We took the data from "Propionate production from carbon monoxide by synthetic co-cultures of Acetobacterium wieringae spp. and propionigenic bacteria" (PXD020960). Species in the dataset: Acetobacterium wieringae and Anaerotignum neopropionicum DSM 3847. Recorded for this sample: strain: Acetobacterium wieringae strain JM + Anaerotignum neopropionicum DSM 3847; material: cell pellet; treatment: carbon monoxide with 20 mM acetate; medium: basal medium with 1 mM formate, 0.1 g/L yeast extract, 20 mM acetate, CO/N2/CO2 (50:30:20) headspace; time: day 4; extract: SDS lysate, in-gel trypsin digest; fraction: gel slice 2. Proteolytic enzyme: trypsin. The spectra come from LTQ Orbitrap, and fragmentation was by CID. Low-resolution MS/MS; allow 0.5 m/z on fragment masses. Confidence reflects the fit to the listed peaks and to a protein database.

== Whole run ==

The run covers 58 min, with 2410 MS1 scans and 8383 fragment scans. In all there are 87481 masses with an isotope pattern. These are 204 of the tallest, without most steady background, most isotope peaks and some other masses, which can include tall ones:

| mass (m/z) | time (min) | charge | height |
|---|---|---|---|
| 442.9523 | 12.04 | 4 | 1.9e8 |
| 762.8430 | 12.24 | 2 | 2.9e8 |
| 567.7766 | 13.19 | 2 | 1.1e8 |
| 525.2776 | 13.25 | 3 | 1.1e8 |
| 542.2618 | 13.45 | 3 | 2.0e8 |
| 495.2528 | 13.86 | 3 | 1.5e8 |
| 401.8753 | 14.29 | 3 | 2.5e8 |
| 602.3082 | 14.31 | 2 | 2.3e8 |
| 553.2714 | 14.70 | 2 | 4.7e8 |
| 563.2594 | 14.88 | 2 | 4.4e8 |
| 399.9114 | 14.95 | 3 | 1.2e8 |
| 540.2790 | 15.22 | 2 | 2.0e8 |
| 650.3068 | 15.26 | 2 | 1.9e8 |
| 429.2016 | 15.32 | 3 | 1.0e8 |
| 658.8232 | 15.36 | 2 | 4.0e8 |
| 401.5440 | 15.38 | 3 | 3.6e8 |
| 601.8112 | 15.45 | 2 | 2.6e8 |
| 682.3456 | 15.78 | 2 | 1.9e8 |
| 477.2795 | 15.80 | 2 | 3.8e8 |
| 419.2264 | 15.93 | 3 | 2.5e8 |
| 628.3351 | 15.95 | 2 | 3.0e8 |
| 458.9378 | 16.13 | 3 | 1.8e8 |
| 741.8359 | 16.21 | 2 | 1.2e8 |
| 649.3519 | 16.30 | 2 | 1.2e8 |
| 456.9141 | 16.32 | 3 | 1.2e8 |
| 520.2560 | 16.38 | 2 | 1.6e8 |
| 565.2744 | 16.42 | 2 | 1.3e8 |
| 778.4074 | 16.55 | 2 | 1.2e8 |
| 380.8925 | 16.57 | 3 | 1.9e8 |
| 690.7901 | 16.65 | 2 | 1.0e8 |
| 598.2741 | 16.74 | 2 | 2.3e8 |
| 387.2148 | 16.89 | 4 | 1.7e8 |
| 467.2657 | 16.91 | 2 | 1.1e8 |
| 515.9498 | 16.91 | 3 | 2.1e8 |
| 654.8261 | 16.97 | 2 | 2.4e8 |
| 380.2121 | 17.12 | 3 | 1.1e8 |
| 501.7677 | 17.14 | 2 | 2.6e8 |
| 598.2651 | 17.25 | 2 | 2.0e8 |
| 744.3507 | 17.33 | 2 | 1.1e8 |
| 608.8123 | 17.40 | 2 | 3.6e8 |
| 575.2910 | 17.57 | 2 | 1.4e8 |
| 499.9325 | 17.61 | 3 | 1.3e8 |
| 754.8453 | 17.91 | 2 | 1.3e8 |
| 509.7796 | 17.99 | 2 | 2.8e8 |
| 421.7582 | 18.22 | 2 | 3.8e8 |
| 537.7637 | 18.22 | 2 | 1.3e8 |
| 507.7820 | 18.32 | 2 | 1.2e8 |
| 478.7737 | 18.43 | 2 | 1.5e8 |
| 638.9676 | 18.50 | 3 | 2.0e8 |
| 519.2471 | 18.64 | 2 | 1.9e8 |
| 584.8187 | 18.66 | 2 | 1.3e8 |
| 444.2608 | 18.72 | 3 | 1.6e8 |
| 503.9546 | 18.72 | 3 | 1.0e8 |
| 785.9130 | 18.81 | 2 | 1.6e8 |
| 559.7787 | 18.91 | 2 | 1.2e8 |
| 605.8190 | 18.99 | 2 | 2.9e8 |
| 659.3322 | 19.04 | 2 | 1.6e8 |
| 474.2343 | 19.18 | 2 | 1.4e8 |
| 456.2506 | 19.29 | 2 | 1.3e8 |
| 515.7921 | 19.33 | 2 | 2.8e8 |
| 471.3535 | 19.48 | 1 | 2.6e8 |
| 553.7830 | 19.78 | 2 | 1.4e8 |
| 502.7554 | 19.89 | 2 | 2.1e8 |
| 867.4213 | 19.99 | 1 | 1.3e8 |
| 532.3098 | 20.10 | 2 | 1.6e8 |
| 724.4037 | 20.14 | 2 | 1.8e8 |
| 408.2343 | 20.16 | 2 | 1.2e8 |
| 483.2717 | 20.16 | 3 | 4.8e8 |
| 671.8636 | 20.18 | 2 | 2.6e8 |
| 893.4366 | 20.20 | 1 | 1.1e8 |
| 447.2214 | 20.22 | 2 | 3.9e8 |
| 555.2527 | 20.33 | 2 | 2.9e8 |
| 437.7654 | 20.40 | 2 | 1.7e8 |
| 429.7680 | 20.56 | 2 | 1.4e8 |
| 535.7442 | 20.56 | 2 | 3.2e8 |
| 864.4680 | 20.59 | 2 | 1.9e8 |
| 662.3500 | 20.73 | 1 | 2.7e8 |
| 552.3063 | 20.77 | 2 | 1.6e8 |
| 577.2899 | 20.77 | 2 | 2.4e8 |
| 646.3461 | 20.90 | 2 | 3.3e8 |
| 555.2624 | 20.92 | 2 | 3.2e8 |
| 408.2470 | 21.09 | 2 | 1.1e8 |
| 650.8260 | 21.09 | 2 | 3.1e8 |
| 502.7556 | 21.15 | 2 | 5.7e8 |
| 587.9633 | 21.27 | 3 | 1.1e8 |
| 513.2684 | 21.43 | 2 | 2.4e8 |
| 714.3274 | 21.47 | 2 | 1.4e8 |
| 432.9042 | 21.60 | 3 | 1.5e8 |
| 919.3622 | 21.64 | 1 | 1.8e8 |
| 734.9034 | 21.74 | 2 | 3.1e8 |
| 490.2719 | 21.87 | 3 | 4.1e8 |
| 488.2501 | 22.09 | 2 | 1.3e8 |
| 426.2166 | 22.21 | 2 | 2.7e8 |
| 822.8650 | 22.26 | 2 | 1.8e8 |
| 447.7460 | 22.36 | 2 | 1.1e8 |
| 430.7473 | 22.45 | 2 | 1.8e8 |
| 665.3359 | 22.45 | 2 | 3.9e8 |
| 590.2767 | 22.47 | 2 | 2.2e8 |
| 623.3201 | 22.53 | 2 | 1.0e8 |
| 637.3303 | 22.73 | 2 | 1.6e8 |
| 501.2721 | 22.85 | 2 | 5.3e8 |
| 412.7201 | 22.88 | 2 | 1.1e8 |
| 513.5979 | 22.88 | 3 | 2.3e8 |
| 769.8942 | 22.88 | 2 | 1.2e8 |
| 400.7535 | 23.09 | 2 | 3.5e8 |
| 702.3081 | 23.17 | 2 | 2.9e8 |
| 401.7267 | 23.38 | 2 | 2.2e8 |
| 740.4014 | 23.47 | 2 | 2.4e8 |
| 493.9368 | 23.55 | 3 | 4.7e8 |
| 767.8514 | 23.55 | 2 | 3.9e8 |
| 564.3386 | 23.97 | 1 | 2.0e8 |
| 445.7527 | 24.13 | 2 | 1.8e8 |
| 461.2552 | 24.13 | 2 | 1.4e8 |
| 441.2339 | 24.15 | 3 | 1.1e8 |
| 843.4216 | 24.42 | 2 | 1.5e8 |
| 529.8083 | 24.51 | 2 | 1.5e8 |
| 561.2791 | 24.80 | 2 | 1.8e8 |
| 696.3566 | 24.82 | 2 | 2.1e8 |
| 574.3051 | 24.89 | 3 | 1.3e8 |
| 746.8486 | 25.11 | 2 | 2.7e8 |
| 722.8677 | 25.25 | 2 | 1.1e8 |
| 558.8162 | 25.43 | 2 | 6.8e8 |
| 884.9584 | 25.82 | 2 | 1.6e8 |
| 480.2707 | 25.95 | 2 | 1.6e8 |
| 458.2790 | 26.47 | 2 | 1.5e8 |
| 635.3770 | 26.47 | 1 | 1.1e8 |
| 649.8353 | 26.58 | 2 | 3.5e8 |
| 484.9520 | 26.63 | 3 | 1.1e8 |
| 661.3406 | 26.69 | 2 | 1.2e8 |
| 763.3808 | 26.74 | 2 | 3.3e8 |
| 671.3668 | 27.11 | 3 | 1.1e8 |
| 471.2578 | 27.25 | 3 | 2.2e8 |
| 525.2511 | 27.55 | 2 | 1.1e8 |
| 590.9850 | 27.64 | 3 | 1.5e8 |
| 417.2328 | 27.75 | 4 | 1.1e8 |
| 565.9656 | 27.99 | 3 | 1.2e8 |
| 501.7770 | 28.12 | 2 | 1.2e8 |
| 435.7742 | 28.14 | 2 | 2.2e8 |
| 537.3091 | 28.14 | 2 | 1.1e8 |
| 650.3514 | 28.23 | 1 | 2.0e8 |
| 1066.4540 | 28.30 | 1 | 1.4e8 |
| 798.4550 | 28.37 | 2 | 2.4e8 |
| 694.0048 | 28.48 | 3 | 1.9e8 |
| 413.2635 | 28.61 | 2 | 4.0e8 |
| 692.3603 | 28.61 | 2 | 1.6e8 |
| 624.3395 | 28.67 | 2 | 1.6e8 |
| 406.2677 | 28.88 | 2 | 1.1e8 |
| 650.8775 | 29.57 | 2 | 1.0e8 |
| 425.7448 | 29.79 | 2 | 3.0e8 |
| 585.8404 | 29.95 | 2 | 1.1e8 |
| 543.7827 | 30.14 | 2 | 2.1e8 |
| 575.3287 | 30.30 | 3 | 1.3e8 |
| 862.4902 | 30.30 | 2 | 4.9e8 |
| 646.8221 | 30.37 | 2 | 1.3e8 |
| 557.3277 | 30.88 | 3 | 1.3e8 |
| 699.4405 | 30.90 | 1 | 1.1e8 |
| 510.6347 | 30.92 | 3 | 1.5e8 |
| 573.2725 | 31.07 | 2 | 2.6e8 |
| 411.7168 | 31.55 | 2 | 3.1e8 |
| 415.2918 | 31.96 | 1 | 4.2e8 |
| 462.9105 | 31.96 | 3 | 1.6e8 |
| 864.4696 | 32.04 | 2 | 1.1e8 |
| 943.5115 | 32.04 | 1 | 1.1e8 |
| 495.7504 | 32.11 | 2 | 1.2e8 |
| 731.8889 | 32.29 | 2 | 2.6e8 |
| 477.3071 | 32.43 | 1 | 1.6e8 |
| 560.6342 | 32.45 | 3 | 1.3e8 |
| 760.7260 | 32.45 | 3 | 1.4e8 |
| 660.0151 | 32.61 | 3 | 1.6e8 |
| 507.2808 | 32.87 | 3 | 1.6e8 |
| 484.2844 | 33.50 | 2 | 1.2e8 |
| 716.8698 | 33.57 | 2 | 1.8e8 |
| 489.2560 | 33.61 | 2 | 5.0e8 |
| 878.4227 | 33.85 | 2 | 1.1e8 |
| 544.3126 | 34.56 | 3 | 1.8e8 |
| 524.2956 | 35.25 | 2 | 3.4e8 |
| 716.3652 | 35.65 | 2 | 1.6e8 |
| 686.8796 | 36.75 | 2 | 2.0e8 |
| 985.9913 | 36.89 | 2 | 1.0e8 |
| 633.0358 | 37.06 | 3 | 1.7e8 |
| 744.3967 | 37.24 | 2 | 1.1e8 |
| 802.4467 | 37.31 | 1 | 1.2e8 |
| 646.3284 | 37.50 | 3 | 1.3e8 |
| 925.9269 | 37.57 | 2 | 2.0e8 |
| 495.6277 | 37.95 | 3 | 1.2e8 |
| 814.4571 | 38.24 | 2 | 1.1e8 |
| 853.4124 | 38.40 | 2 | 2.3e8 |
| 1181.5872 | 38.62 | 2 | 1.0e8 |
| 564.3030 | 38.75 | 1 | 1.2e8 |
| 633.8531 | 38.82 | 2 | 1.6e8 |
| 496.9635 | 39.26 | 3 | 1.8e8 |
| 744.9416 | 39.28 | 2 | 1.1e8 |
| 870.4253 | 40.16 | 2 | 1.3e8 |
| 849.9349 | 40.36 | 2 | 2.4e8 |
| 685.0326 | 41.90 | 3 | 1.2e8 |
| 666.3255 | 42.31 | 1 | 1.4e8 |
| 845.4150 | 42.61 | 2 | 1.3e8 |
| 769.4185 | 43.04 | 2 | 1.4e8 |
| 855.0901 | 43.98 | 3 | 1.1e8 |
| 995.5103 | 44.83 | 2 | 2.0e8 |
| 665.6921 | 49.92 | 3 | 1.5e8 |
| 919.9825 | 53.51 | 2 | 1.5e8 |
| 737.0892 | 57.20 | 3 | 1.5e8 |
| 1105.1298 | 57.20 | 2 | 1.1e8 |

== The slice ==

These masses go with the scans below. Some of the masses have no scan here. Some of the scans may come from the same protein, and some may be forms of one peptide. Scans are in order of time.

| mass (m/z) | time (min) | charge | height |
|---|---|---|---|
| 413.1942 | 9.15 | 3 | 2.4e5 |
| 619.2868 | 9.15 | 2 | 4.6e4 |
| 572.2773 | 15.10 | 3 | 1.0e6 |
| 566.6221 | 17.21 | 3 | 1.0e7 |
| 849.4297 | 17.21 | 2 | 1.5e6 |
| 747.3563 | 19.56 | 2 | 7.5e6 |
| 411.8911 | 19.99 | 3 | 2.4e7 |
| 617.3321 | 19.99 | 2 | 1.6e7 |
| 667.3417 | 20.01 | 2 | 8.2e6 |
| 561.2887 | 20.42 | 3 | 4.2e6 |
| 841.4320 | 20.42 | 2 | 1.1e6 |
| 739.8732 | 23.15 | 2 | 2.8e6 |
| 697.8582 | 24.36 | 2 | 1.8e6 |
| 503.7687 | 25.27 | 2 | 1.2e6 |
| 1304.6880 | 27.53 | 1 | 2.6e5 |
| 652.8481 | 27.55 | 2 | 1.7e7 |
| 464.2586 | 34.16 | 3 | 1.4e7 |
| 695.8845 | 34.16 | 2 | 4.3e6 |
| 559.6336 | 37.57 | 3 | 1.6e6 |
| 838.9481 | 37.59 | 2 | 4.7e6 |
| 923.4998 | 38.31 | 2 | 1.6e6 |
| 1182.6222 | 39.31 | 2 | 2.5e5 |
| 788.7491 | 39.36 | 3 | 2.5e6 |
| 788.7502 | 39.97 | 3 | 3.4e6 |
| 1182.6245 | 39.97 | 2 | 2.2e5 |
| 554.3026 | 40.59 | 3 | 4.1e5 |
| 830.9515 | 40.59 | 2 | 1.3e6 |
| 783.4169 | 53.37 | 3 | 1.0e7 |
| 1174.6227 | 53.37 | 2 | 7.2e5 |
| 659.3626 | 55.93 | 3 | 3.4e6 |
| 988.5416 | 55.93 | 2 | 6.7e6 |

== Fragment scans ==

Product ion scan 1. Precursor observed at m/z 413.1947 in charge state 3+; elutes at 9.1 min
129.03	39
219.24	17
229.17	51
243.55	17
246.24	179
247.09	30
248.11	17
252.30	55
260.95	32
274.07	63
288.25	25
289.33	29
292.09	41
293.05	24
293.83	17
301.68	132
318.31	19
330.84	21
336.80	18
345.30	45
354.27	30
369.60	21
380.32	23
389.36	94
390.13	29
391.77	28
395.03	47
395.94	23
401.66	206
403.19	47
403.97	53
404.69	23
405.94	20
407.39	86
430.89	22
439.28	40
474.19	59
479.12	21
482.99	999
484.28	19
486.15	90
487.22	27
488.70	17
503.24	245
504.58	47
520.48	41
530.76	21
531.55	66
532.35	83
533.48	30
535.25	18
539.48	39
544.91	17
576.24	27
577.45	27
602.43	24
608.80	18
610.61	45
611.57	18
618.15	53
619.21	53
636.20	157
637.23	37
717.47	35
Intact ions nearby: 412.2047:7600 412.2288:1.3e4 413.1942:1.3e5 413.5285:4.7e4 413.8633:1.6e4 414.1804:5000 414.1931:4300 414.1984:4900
What it could be:
#1 C(cam)ISC(cam)DVNGGKK (0.99)
Fragment assignments:
  482.99 y9^2
  503.24 y5
  246.24 a2
  636.20 b5
  301.68 y6^2
  389.36 y4
  486.15 y5-NH3
  407.39 precursor-H2O^3
  274.07 b2
  439.28 y8^2
  637.23 b5 iso1
  717.47 y7
  487.22 y5-NH3 iso1
  602.43 y6

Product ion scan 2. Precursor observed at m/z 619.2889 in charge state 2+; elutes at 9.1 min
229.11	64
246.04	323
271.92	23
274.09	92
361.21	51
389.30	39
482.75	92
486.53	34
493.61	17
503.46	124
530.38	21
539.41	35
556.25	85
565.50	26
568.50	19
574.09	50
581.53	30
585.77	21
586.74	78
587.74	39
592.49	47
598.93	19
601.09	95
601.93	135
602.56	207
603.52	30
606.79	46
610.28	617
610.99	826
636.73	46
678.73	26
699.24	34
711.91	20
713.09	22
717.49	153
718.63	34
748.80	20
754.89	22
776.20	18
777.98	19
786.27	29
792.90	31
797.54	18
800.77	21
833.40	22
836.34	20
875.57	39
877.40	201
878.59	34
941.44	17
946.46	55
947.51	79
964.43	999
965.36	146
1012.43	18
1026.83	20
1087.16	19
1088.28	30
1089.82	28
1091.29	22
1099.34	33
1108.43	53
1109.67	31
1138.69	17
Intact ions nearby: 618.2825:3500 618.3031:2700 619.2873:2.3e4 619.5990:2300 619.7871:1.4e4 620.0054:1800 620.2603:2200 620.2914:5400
The same neutral mass as scan 1, at another charge and at about the same time. Recurring here: scan 1's b2, y4, y5, y6, y7 and y9^2.
What it could be:
#1 C(cam)ISC(cam)DVNGGKK (0.99)
Fragment assignments:
  964.43 y9
  610.28 precursor-H2O^2
  246.04 a2
  602.56 y6
  877.40 y8
  717.49 y7
  965.36 y9 iso1
  503.46 y5
  274.09 b2
  482.75 y9^2
  947.51 y9-NH3
  361.21 b3
  389.30 y4
  539.41 y10^2
  718.63 y7 iso1
  878.59 y8 iso1
  603.52 y6 iso1
  1091.29 b10

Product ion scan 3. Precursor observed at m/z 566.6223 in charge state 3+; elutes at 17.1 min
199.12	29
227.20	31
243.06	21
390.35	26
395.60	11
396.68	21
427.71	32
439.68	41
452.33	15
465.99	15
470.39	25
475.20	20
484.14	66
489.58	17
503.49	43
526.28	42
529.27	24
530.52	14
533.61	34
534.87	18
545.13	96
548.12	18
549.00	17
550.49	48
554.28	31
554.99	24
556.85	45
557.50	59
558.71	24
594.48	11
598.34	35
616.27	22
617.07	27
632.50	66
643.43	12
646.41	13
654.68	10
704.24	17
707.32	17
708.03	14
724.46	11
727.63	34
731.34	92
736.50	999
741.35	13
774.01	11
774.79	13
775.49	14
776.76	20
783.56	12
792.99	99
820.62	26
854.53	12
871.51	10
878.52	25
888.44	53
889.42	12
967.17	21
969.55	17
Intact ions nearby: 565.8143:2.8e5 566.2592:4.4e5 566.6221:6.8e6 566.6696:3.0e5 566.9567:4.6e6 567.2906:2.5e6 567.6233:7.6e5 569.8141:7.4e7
What it could be:
#1 IIGEHQAAM(ox)VEINEK (0.99)
Fragment assignments:
  736.50 y13^2
  792.99 y14^2
  731.34 y6
  632.50 y5
  550.49 b5
  503.49 y4
  598.34 b11^2
  227.20 b2
  390.35 y3
  820.62 b8
  878.52 y7
  776.76 b14^2

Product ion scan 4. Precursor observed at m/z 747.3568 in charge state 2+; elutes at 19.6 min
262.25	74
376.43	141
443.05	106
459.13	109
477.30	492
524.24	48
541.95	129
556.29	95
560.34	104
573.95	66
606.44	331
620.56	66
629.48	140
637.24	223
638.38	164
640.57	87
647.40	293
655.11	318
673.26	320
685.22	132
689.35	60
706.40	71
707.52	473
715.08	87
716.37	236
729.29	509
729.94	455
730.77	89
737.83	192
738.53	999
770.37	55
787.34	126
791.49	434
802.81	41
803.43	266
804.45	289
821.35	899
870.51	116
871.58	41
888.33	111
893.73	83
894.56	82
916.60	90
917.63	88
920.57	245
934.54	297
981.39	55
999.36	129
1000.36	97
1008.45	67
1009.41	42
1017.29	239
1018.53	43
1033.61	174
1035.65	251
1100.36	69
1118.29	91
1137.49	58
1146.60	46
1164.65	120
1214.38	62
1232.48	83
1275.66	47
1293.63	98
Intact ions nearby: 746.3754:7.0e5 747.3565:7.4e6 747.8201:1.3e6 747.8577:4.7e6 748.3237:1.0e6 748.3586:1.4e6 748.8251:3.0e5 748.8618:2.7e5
What it could be:
#1 SIEETLNTETNSR (0.99)
Fragment assignments:
  738.53 precursor-H2O^2
  821.35 y7
  477.30 y4
  707.52 y6
  606.44 y5
  673.26 b6
  934.54 y8
  647.40 y11^2
  804.45 y7-NH3
  803.43 y7-H2O
  1035.65 y9
  376.43 y3
  787.34 b7
  1164.65 y10
  870.51 b8-H2O
  888.33 b8
  560.34 b5
  1293.63 y11
  916.60 y8-H2O
  1232.48 b11
  262.25 y2
  573.95 y10-H2O^2
  689.35 y6-H2O
  770.37 b7-NH3
  1275.66 y11-H2O
  1146.60 y10-H2O

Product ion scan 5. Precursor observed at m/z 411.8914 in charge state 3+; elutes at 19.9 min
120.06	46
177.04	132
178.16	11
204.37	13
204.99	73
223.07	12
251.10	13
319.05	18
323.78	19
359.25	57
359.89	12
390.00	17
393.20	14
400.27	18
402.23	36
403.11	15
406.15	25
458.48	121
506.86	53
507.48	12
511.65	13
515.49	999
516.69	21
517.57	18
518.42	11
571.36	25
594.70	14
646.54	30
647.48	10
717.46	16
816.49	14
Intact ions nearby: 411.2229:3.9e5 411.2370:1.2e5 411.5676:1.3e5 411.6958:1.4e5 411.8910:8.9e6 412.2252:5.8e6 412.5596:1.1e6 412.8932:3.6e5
What it could be:
#1 GFNVVADEVRK (0.99)
Fragment assignments:
  515.49 y9^2
  177.04 a2
  458.48 y8^2
  204.99 b2
  359.25 y6^2
  120.06 F immonium
  402.23 y3
  646.54 y5
  571.36 b6-NH3
  406.15 precursor-H2O^3
  647.48 y5 iso1

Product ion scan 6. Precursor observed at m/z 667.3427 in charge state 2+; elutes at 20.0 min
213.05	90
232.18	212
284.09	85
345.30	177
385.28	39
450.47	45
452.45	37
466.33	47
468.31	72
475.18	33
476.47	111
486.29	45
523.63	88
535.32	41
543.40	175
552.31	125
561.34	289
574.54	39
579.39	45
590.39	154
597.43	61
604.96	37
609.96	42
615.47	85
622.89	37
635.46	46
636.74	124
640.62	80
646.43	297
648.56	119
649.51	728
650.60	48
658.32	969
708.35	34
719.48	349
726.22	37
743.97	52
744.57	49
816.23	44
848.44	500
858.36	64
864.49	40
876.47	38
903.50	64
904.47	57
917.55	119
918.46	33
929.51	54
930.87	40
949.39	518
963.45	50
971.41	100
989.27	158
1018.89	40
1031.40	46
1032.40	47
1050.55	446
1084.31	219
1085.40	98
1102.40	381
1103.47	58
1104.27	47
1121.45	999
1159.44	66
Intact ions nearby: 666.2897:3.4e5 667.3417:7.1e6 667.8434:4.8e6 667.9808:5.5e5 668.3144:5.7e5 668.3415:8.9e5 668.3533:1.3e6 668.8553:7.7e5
What it could be:
#1 VIATTEENMIGR (0.99)
Fragment assignments:
  1121.45 y10
  658.32 precursor-H2O^2
  949.39 y8
  848.44 y7
  1050.55 y9
  1102.40 b10
  719.48 y6
  561.34 y10^2
  232.18 y2
  345.30 y3
  989.27 b9
  590.39 y5
  552.31 y10-H2O^2
  476.47 y4
  971.41 b9-H2O
  213.05 b2
  284.09 b3
  615.47 b6
  468.31 b5-H2O
  1159.44 b11
  858.36 b8
  597.43 b6-H2O
  744.57 b7
  1032.40 y9-H2O
  486.29 b5
  385.28 b4

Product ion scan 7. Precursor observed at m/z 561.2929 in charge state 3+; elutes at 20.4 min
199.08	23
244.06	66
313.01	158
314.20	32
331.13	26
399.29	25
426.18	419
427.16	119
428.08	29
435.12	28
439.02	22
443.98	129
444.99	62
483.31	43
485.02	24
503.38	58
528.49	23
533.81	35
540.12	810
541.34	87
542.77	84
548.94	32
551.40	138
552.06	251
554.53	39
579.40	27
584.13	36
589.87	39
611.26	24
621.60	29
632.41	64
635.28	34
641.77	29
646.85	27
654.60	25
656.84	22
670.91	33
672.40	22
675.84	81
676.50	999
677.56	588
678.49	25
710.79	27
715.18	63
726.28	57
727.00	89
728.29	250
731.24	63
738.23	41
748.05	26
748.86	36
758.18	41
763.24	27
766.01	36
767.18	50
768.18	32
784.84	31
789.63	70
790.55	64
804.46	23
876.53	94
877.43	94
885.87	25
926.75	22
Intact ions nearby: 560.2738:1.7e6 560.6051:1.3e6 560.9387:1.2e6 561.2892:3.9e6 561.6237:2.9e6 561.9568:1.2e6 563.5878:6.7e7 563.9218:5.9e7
Compared with scan 3, the neutral mass is about 15.99 Da lighter. The peaks in common include that scan's y4 and y5. Moved by the same mass, divided by the ion's charge: that scan's y13^2 to 728.29.
What it could be:
#1 IIGEHQAAMVEINEK (0.90)
Fragment assignments:
  728.29 y13^2
  632.41 y5
  503.38 y4

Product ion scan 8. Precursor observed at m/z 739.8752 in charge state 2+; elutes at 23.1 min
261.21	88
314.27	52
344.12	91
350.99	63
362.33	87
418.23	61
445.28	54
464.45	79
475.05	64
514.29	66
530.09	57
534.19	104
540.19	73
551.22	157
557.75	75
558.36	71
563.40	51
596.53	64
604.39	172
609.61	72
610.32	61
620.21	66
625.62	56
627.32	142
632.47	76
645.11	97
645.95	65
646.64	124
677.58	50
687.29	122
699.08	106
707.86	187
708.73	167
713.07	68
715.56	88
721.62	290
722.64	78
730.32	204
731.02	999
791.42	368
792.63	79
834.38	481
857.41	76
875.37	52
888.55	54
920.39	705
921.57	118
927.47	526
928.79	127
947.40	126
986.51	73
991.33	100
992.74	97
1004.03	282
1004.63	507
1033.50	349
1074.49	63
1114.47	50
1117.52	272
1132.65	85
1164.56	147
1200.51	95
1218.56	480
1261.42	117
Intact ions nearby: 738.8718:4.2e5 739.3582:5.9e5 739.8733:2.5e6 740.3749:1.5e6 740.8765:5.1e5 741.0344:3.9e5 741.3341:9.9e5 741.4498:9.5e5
What it could be:
#1 LM(ox)TLGLTEGEAEAK (0.99)
Fragment assignments:
  731.02 precursor-H2O^2
  1004.63 y10
  834.38 y8
  1218.56 y12
  1117.52 y11
  604.39 y6
  627.32 b6-H2O
  947.40 y9
  1261.42 b12
  645.11 b6
  1200.51 y12-H2O
  344.12 b3-H2O
  261.21 b2
  362.33 b3
  1132.65 b11
  857.41 b8-H2O
  986.51 y10-H2O
  514.29 b5-H2O
  475.05 b4
  418.23 y4
  530.09 y5-NH3
  875.37 b8
  1114.47 b11-H2O

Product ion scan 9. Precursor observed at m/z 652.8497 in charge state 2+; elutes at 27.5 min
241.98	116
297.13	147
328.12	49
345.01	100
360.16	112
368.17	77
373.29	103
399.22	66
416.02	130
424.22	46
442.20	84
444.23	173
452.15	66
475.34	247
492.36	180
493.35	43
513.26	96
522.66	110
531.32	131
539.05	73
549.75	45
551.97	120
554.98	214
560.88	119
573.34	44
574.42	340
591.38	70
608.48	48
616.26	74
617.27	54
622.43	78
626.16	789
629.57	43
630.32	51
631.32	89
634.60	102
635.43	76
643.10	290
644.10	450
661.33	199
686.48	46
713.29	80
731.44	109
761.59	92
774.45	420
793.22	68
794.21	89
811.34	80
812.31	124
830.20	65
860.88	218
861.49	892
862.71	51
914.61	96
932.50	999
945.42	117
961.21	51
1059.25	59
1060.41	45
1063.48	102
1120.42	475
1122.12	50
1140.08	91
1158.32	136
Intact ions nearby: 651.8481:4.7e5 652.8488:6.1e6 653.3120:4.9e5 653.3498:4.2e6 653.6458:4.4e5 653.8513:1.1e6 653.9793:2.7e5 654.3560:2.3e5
What it could be:
#1 ALGMASISVDNVK (0.99)
Fragment assignments:
  932.50 y9
  861.49 y8
  1120.42 y11
  644.10 precursor-H2O^2
  774.45 y7
  574.42 y5
  475.34 y4
  661.33 y6
  444.23 b5
  531.32 b6
  812.31 b9-H2O
  551.97 y11-H2O^2
  560.88 y11^2
  945.42 b10
  241.98 b3
  360.16 y3
  731.44 b8
  373.29 b4
  1063.48 y10
  513.26 b6-H2O
  713.29 b8-H2O
  616.26 a7

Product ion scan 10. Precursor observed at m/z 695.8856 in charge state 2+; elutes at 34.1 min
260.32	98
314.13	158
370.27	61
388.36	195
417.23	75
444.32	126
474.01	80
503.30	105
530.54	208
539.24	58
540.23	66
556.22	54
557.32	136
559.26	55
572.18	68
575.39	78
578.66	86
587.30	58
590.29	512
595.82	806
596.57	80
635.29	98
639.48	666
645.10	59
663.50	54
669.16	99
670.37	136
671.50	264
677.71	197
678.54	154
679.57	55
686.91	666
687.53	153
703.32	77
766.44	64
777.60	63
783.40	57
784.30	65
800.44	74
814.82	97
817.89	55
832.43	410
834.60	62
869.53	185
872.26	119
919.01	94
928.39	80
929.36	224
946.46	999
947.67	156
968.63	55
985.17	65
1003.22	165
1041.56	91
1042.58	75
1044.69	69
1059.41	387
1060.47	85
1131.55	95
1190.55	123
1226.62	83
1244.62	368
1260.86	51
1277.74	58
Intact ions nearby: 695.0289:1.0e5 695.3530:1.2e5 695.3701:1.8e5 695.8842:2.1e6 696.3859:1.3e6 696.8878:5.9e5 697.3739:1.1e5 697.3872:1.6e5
What it could be:
#1 LSMLNEISDKLK (0.99)
Fragment assignments:
  946.46 y8
  595.82 y10^2
  639.48 y11^2
  686.91 precursor-H2O^2
  590.29 y5
  832.43 y7
  1059.41 y9
  1244.62 b11
  929.36 y8-NH3
  530.54 y9^2
  388.36 y3
  314.13 b3-H2O
  670.37 b6-H2O
  1190.55 y10
  503.30 y4
  260.32 y2
  1131.55 b10
  1041.56 y9-H2O
  1060.47 y9 iso1
  1226.62 b11-H2O
  928.39 y8-H2O
  703.32 y6
  417.23 a4
  784.30 b7-NH3
  370.27 y3-H2O
  1277.74 y11
  783.40 b7-H2O
  559.26 b5

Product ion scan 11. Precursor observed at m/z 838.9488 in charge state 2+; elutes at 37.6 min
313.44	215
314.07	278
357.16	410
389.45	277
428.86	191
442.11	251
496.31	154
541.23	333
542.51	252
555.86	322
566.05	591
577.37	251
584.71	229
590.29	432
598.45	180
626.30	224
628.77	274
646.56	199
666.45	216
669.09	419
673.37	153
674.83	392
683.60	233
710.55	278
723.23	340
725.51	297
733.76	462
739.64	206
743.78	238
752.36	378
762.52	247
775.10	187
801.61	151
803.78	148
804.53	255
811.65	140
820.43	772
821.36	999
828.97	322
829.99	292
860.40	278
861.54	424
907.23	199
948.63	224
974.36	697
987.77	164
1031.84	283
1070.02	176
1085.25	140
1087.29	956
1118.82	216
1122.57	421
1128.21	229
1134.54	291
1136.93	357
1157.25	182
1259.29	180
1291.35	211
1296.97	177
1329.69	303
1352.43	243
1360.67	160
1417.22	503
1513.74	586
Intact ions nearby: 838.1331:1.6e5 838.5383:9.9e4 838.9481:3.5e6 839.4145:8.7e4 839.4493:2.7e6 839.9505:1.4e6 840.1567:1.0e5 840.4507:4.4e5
What it could be:
#1 M(ox)ISNQILQSTIDGLK (0.99)
Fragment assignments:
  974.36 y9
  733.76 y7
  590.29 b5
  861.54 y8
  1329.69 y12
  646.56 y6
  1360.67 b12

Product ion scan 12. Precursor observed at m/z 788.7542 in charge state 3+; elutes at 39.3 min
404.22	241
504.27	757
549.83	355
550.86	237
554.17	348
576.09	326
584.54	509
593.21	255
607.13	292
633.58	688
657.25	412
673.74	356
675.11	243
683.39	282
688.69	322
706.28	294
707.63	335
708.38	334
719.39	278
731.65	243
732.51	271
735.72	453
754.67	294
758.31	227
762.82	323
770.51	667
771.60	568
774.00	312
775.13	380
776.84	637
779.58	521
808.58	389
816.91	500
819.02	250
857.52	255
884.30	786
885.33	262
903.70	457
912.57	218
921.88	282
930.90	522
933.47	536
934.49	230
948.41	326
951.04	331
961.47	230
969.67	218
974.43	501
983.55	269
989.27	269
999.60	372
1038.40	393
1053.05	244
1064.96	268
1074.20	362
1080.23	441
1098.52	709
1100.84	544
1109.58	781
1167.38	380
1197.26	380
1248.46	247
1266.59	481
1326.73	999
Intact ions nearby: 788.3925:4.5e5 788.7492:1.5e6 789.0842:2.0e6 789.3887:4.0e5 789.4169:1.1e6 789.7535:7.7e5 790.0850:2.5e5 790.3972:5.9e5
What it could be:
#1 KIESILDSIVVSM(ox)NSVESQAAK (0.99)
Fragment assignments:
  1109.58 b21^2
  504.27 y5
  1098.52 b10
  933.47 y9
  930.90 b17^2
  584.54 y11^2
  974.43 b18^2
  816.91 b15^2
  1266.59 y12
  1038.40 b19^2
  1167.38 y11
  999.60 b9
  1074.20 b20^2
  549.83 b10^2
  921.88 b17-H2O^2
  683.39 y13^2
  732.51 y7
  1064.96 b20-H2O^2
  857.52 b16-H2O^2
  1053.05 y20-H2O^2
  934.49 y9 iso1

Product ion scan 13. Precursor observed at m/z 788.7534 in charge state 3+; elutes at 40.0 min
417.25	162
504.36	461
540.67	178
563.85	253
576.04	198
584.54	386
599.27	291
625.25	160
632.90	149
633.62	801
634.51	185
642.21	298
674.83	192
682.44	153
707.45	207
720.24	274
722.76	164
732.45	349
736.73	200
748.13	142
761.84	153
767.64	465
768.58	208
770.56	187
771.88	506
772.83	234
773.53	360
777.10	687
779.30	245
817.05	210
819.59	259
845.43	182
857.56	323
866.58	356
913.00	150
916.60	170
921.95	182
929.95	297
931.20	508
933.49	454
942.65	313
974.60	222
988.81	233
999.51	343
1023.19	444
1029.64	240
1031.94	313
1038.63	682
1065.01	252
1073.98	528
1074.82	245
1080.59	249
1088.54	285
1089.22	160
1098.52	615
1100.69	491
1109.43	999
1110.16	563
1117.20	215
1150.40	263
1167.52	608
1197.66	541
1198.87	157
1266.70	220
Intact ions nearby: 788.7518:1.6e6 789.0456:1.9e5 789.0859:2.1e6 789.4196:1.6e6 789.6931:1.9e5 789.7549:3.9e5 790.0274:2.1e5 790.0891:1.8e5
Same precursor as scan 12. Recurring here: scan 12's b20^2, b21^2, y5, y7, y9, y11, y11^2 and y12.
What it could be:
#1 KIESILDSIVVSM(ox)NSVESQAAK (0.99)
Fragment assignments:
  1109.43 b21^2
  633.62 y12^2 or y6
  1038.63 b19^2
  1098.52 b10
  1167.52 y11
  1197.66 b11
  1073.98 b20^2
  931.20 b17^2
  504.36 y5
  933.49 y9
  584.54 y11^2
  773.53 b14^2
  866.58 b16^2
  732.45 y7
  999.51 b9
  599.27 b11^2
  819.59 y8
  1065.01 b20-H2O^2
  1080.59 y10
  1029.64 b19-H2O^2
  974.60 b18^2
  1266.70 y12
  817.05 b15^2
  707.45 b13-H2O^2
  921.95 b17-H2O^2
  417.25 y4

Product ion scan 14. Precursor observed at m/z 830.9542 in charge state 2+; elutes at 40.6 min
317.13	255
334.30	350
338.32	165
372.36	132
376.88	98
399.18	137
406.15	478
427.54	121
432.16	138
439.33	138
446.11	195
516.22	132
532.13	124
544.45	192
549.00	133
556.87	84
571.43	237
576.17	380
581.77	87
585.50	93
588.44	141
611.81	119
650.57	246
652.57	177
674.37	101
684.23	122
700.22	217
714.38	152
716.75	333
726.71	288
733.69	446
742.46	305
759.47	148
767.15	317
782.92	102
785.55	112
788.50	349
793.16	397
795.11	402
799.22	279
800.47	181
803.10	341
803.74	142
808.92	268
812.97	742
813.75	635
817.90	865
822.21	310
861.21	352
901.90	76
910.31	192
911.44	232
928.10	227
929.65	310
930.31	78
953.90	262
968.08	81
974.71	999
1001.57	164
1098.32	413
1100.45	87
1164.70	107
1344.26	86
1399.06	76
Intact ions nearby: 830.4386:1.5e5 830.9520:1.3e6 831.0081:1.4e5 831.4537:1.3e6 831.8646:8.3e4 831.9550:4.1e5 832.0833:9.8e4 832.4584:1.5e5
Relative to scan 11, this peptide measures about 15.99 Da lighter. Shared peaks include that scan's y7, y8 and y9.
What it could be:
#1 MISNQILQSTIDGLK (0.99)
Fragment assignments:
  974.71 y9
  733.69 y7
  861.21 y8
  822.21 precursor-H2O^2
  317.13 y3
  911.44 b8-NH3
  446.11 b4
  544.45 y10^2
  432.16 y4
  1399.06 y13-H2O

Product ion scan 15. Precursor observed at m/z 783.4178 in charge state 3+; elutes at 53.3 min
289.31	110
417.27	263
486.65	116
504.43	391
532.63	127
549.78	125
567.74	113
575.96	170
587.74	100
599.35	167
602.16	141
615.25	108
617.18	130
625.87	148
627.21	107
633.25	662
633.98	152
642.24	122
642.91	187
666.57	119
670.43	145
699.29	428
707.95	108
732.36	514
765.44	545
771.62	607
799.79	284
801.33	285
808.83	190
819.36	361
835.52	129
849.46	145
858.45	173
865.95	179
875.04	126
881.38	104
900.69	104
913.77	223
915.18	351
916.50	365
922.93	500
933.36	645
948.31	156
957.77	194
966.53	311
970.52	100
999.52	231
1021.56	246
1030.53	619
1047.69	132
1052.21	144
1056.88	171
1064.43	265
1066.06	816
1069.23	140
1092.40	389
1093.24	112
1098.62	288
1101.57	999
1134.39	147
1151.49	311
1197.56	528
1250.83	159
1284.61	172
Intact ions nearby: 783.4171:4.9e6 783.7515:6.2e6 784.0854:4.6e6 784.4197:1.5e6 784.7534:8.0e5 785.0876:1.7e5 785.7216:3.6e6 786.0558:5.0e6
Against scan 13, the neutral mass is about 16.01 Da lighter. Recurring here: scan 13's b10, b11, b11^2, y4, y5, y7, y8 and y9. Shifted by that mass, divided by the ion's charge: scan 13's b14^2 to 765.44, b15^2 to 808.83, b17^2 to 922.93, b18^2 to 966.53, b19^2 to 1030.53.
What it could be:
#1 KIESILDSIVVSMNSVESQAAK (0.99)
Fragment assignments:
  1101.57 b21^2
  1066.06 b20^2
  633.25 y6
  933.36 y9
  1030.53 b19^2
  765.44 b14^2
  1197.56 b11
  732.36 y7
  922.93 b17^2
  699.29 b13-H2O^2
  504.43 y5
  819.36 y8
  966.53 b18^2
  1151.49 y11
  1098.62 b10
  801.33 y8-H2O
  1064.43 y10
  417.27 y4
  1021.56 b19-H2O^2
  999.52 b9
  808.83 b15^2
  642.91 b12^2
  858.45 b16^2 or a8
  1284.61 b12
  599.35 b11^2
  633.98 b12-H2O^2
  625.87 y12^2
  849.46 b16-H2O^2
  549.78 b10^2
  615.25 y6-H2O

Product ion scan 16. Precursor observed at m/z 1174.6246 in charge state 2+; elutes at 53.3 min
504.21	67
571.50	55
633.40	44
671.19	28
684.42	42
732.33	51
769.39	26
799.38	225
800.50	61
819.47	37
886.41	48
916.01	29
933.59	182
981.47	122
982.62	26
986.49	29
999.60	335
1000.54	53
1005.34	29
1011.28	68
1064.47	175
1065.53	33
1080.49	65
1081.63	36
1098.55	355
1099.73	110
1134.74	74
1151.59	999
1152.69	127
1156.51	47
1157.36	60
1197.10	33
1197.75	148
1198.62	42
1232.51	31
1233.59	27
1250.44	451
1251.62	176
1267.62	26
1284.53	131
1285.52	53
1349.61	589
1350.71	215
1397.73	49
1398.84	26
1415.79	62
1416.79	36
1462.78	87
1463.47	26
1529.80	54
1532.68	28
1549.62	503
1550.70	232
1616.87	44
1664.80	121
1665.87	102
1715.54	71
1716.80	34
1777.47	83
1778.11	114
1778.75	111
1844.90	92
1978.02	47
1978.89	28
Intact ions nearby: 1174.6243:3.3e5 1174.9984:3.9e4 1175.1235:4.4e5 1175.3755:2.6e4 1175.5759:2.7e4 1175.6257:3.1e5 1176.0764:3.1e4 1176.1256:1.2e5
Same neutral mass as scan 15, in a different charge state and at about the same time. Shared peaks include that scan's b12, y5, y6, y7, y8, y9, y10 and y11.
What it could be:
#1 KIESILDSIVVSMNSVESQAAK (0.99)
Fragment assignments:
  1151.59 y11
  1349.61 y13
  1549.62 y15
  1250.44 y12
  1098.55 b10
  999.60 b9
  1550.70 y15 iso1
  799.38 b7
  1350.71 y13 iso1
  933.59 y9
  1251.62 y12 iso1
  1064.47 y10
  1197.75 b11
  1284.53 b12
  1152.69 y11 iso1
  981.47 b9-H2O
  1664.80 y16
  1778.11 y17
  1099.73 b10 iso1
  1665.87 y16 iso1
  1844.90 b17
  1462.78 y14
  504.21 y5
  1080.49 b10-H2O
  1415.79 b13
  800.50 b7 iso1
  571.50 b5
  1529.80 b14
  1285.52 b12 iso1
  1000.54 b9 iso1
  732.33 y7
  1397.73 b13-H2O
  886.41 b8
  1978.02 y19
  1616.87 b15
  633.40 y6
  684.42 b6
  1198.62 b11 iso1
  819.47 y8
  1416.79 b13 iso1
  1065.53 y10 iso1
  1232.51 y12-H2O
  1978.89 y19 iso1
  1532.68 y15-NH3
  1267.62 b12-NH3

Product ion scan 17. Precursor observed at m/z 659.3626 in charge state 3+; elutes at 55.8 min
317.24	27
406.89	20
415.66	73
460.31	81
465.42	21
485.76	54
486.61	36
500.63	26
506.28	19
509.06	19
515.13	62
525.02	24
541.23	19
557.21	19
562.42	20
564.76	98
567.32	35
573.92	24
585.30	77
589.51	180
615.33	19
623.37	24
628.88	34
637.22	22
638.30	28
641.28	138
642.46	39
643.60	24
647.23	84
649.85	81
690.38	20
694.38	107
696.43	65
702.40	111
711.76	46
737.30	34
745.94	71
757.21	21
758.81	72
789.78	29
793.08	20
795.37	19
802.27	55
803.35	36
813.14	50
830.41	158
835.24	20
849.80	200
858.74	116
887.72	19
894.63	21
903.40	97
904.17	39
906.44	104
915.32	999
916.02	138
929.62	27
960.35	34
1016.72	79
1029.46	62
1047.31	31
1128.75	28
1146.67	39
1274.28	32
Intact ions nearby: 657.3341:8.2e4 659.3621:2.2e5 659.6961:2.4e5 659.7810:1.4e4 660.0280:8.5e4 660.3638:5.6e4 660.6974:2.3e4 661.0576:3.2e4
What it could be:
#1 AVTDVVNNFSVQIESLIK (0.99)
Fragment assignments:
  915.32 b17^2
  849.80 b16-H2O^2
  589.51 y5
  830.41 y7
  858.74 b16^2
  702.40 y6
  694.38 b13^2
  906.44 b17-H2O^2
  564.76 b11-H2O^2
  903.40 y16^2
  460.31 y4
  1016.72 y9
  585.30 b6
  745.94 y13^2
  696.43 y12^2
  1029.46 b10-H2O
  567.32 b6-H2O
  960.35 b9
  929.62 y8
  465.42 y8^2

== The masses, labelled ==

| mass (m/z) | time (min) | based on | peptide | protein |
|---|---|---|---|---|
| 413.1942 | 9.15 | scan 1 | C(cam)ISC(cam)DVNGGKK | Chemotaxis protein (A0A5D0WQ12) |
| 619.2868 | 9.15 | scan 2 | C(cam)ISC(cam)DVNGGKK | Chemotaxis protein (A0A5D0WQ12) |
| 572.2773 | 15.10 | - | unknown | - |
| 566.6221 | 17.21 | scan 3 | IIGEHQAAM(ox)VEINEK | Chemotaxis protein (A0A5D0WQ12) |
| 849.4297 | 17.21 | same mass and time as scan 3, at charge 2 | IIGEHQAAM(ox)VEINEK | Chemotaxis protein (A0A5D0WQ12) |
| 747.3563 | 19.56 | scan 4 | SIEETLNTETNSR | cdaR |
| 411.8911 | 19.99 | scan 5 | GFNVVADEVRK | Chemotaxis protein (A0A5D0WQ12) |
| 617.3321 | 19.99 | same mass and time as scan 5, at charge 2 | GFNVVADEVRK | Chemotaxis protein (A0A5D0WQ12) |
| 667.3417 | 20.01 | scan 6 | VIATTEENMIGR | cdaR |
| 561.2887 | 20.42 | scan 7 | IIGEHQAAMVEINEK | Chemotaxis protein (A0A5D0WQ12) |
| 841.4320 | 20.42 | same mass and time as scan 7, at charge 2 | IIGEHQAAMVEINEK | Chemotaxis protein (A0A5D0WQ12) |
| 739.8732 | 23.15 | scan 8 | LM(ox)TLGLTEGEAEAK | sufB |
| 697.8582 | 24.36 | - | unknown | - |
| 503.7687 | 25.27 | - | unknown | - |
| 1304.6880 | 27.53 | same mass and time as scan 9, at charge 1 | ALGMASISVDNVK | Chemotaxis protein (A0A5D0WQ12) |
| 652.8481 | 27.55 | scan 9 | ALGMASISVDNVK | Chemotaxis protein (A0A5D0WQ12) |
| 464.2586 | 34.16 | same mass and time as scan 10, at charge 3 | LSMLNEISDKLK | Chemotaxis protein (A0A5D0WQ12) |
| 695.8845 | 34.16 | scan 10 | LSMLNEISDKLK | Chemotaxis protein (A0A5D0WQ12) |
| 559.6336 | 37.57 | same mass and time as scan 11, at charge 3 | M(ox)ISNQILQSTIDGLK | cdaR |
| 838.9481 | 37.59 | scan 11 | M(ox)ISNQILQSTIDGLK | cdaR |
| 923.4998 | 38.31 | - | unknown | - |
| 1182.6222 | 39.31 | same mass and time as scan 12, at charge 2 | KIESILDSIVVSM(ox)NSVESQAAK | Chemotaxis protein (A0A5D0WQ12) |
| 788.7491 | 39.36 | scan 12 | KIESILDSIVVSM(ox)NSVESQAAK | Chemotaxis protein (A0A5D0WQ12) |
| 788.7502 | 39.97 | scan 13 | KIESILDSIVVSM(ox)NSVESQAAK | Chemotaxis protein (A0A5D0WQ12) |
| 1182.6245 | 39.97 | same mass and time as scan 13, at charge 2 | KIESILDSIVVSM(ox)NSVESQAAK | Chemotaxis protein (A0A5D0WQ12) |
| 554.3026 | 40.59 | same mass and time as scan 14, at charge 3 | MISNQILQSTIDGLK | cdaR |
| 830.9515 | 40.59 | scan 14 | MISNQILQSTIDGLK | cdaR |
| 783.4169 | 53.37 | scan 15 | KIESILDSIVVSMNSVESQAAK | Chemotaxis protein (A0A5D0WQ12) |
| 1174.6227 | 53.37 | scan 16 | KIESILDSIVVSMNSVESQAAK | Chemotaxis protein (A0A5D0WQ12) |
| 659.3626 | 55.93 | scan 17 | AVTDVVNNFSVQIESLIK | Chemotaxis protein (A0A5D0WQ12) |
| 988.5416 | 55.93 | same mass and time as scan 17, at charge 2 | AVTDVVNNFSVQIESLIK | Chemotaxis protein (A0A5D0WQ12) |

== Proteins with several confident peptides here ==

- Scans 1, 2, 3, 5, 7, 9, 10, 12, 13, 15, 16 and 17: 7 peptides of Chemotaxis protein (FXB42_07805, A0A5D0WQ12). These scans cover residues 28-40, 67-77, 199-216, 269-279, 290-311 and 315-341 of its 352 residues.
- Scans 4, 6, 11 and 14: 3 peptides of Carbohydrate diacid regulator (cdaR, A0A136WBU8, Anaerotignum neopropionicum). These scans cover residues 1-15, 31-42 and 203-215 of its 363 residues.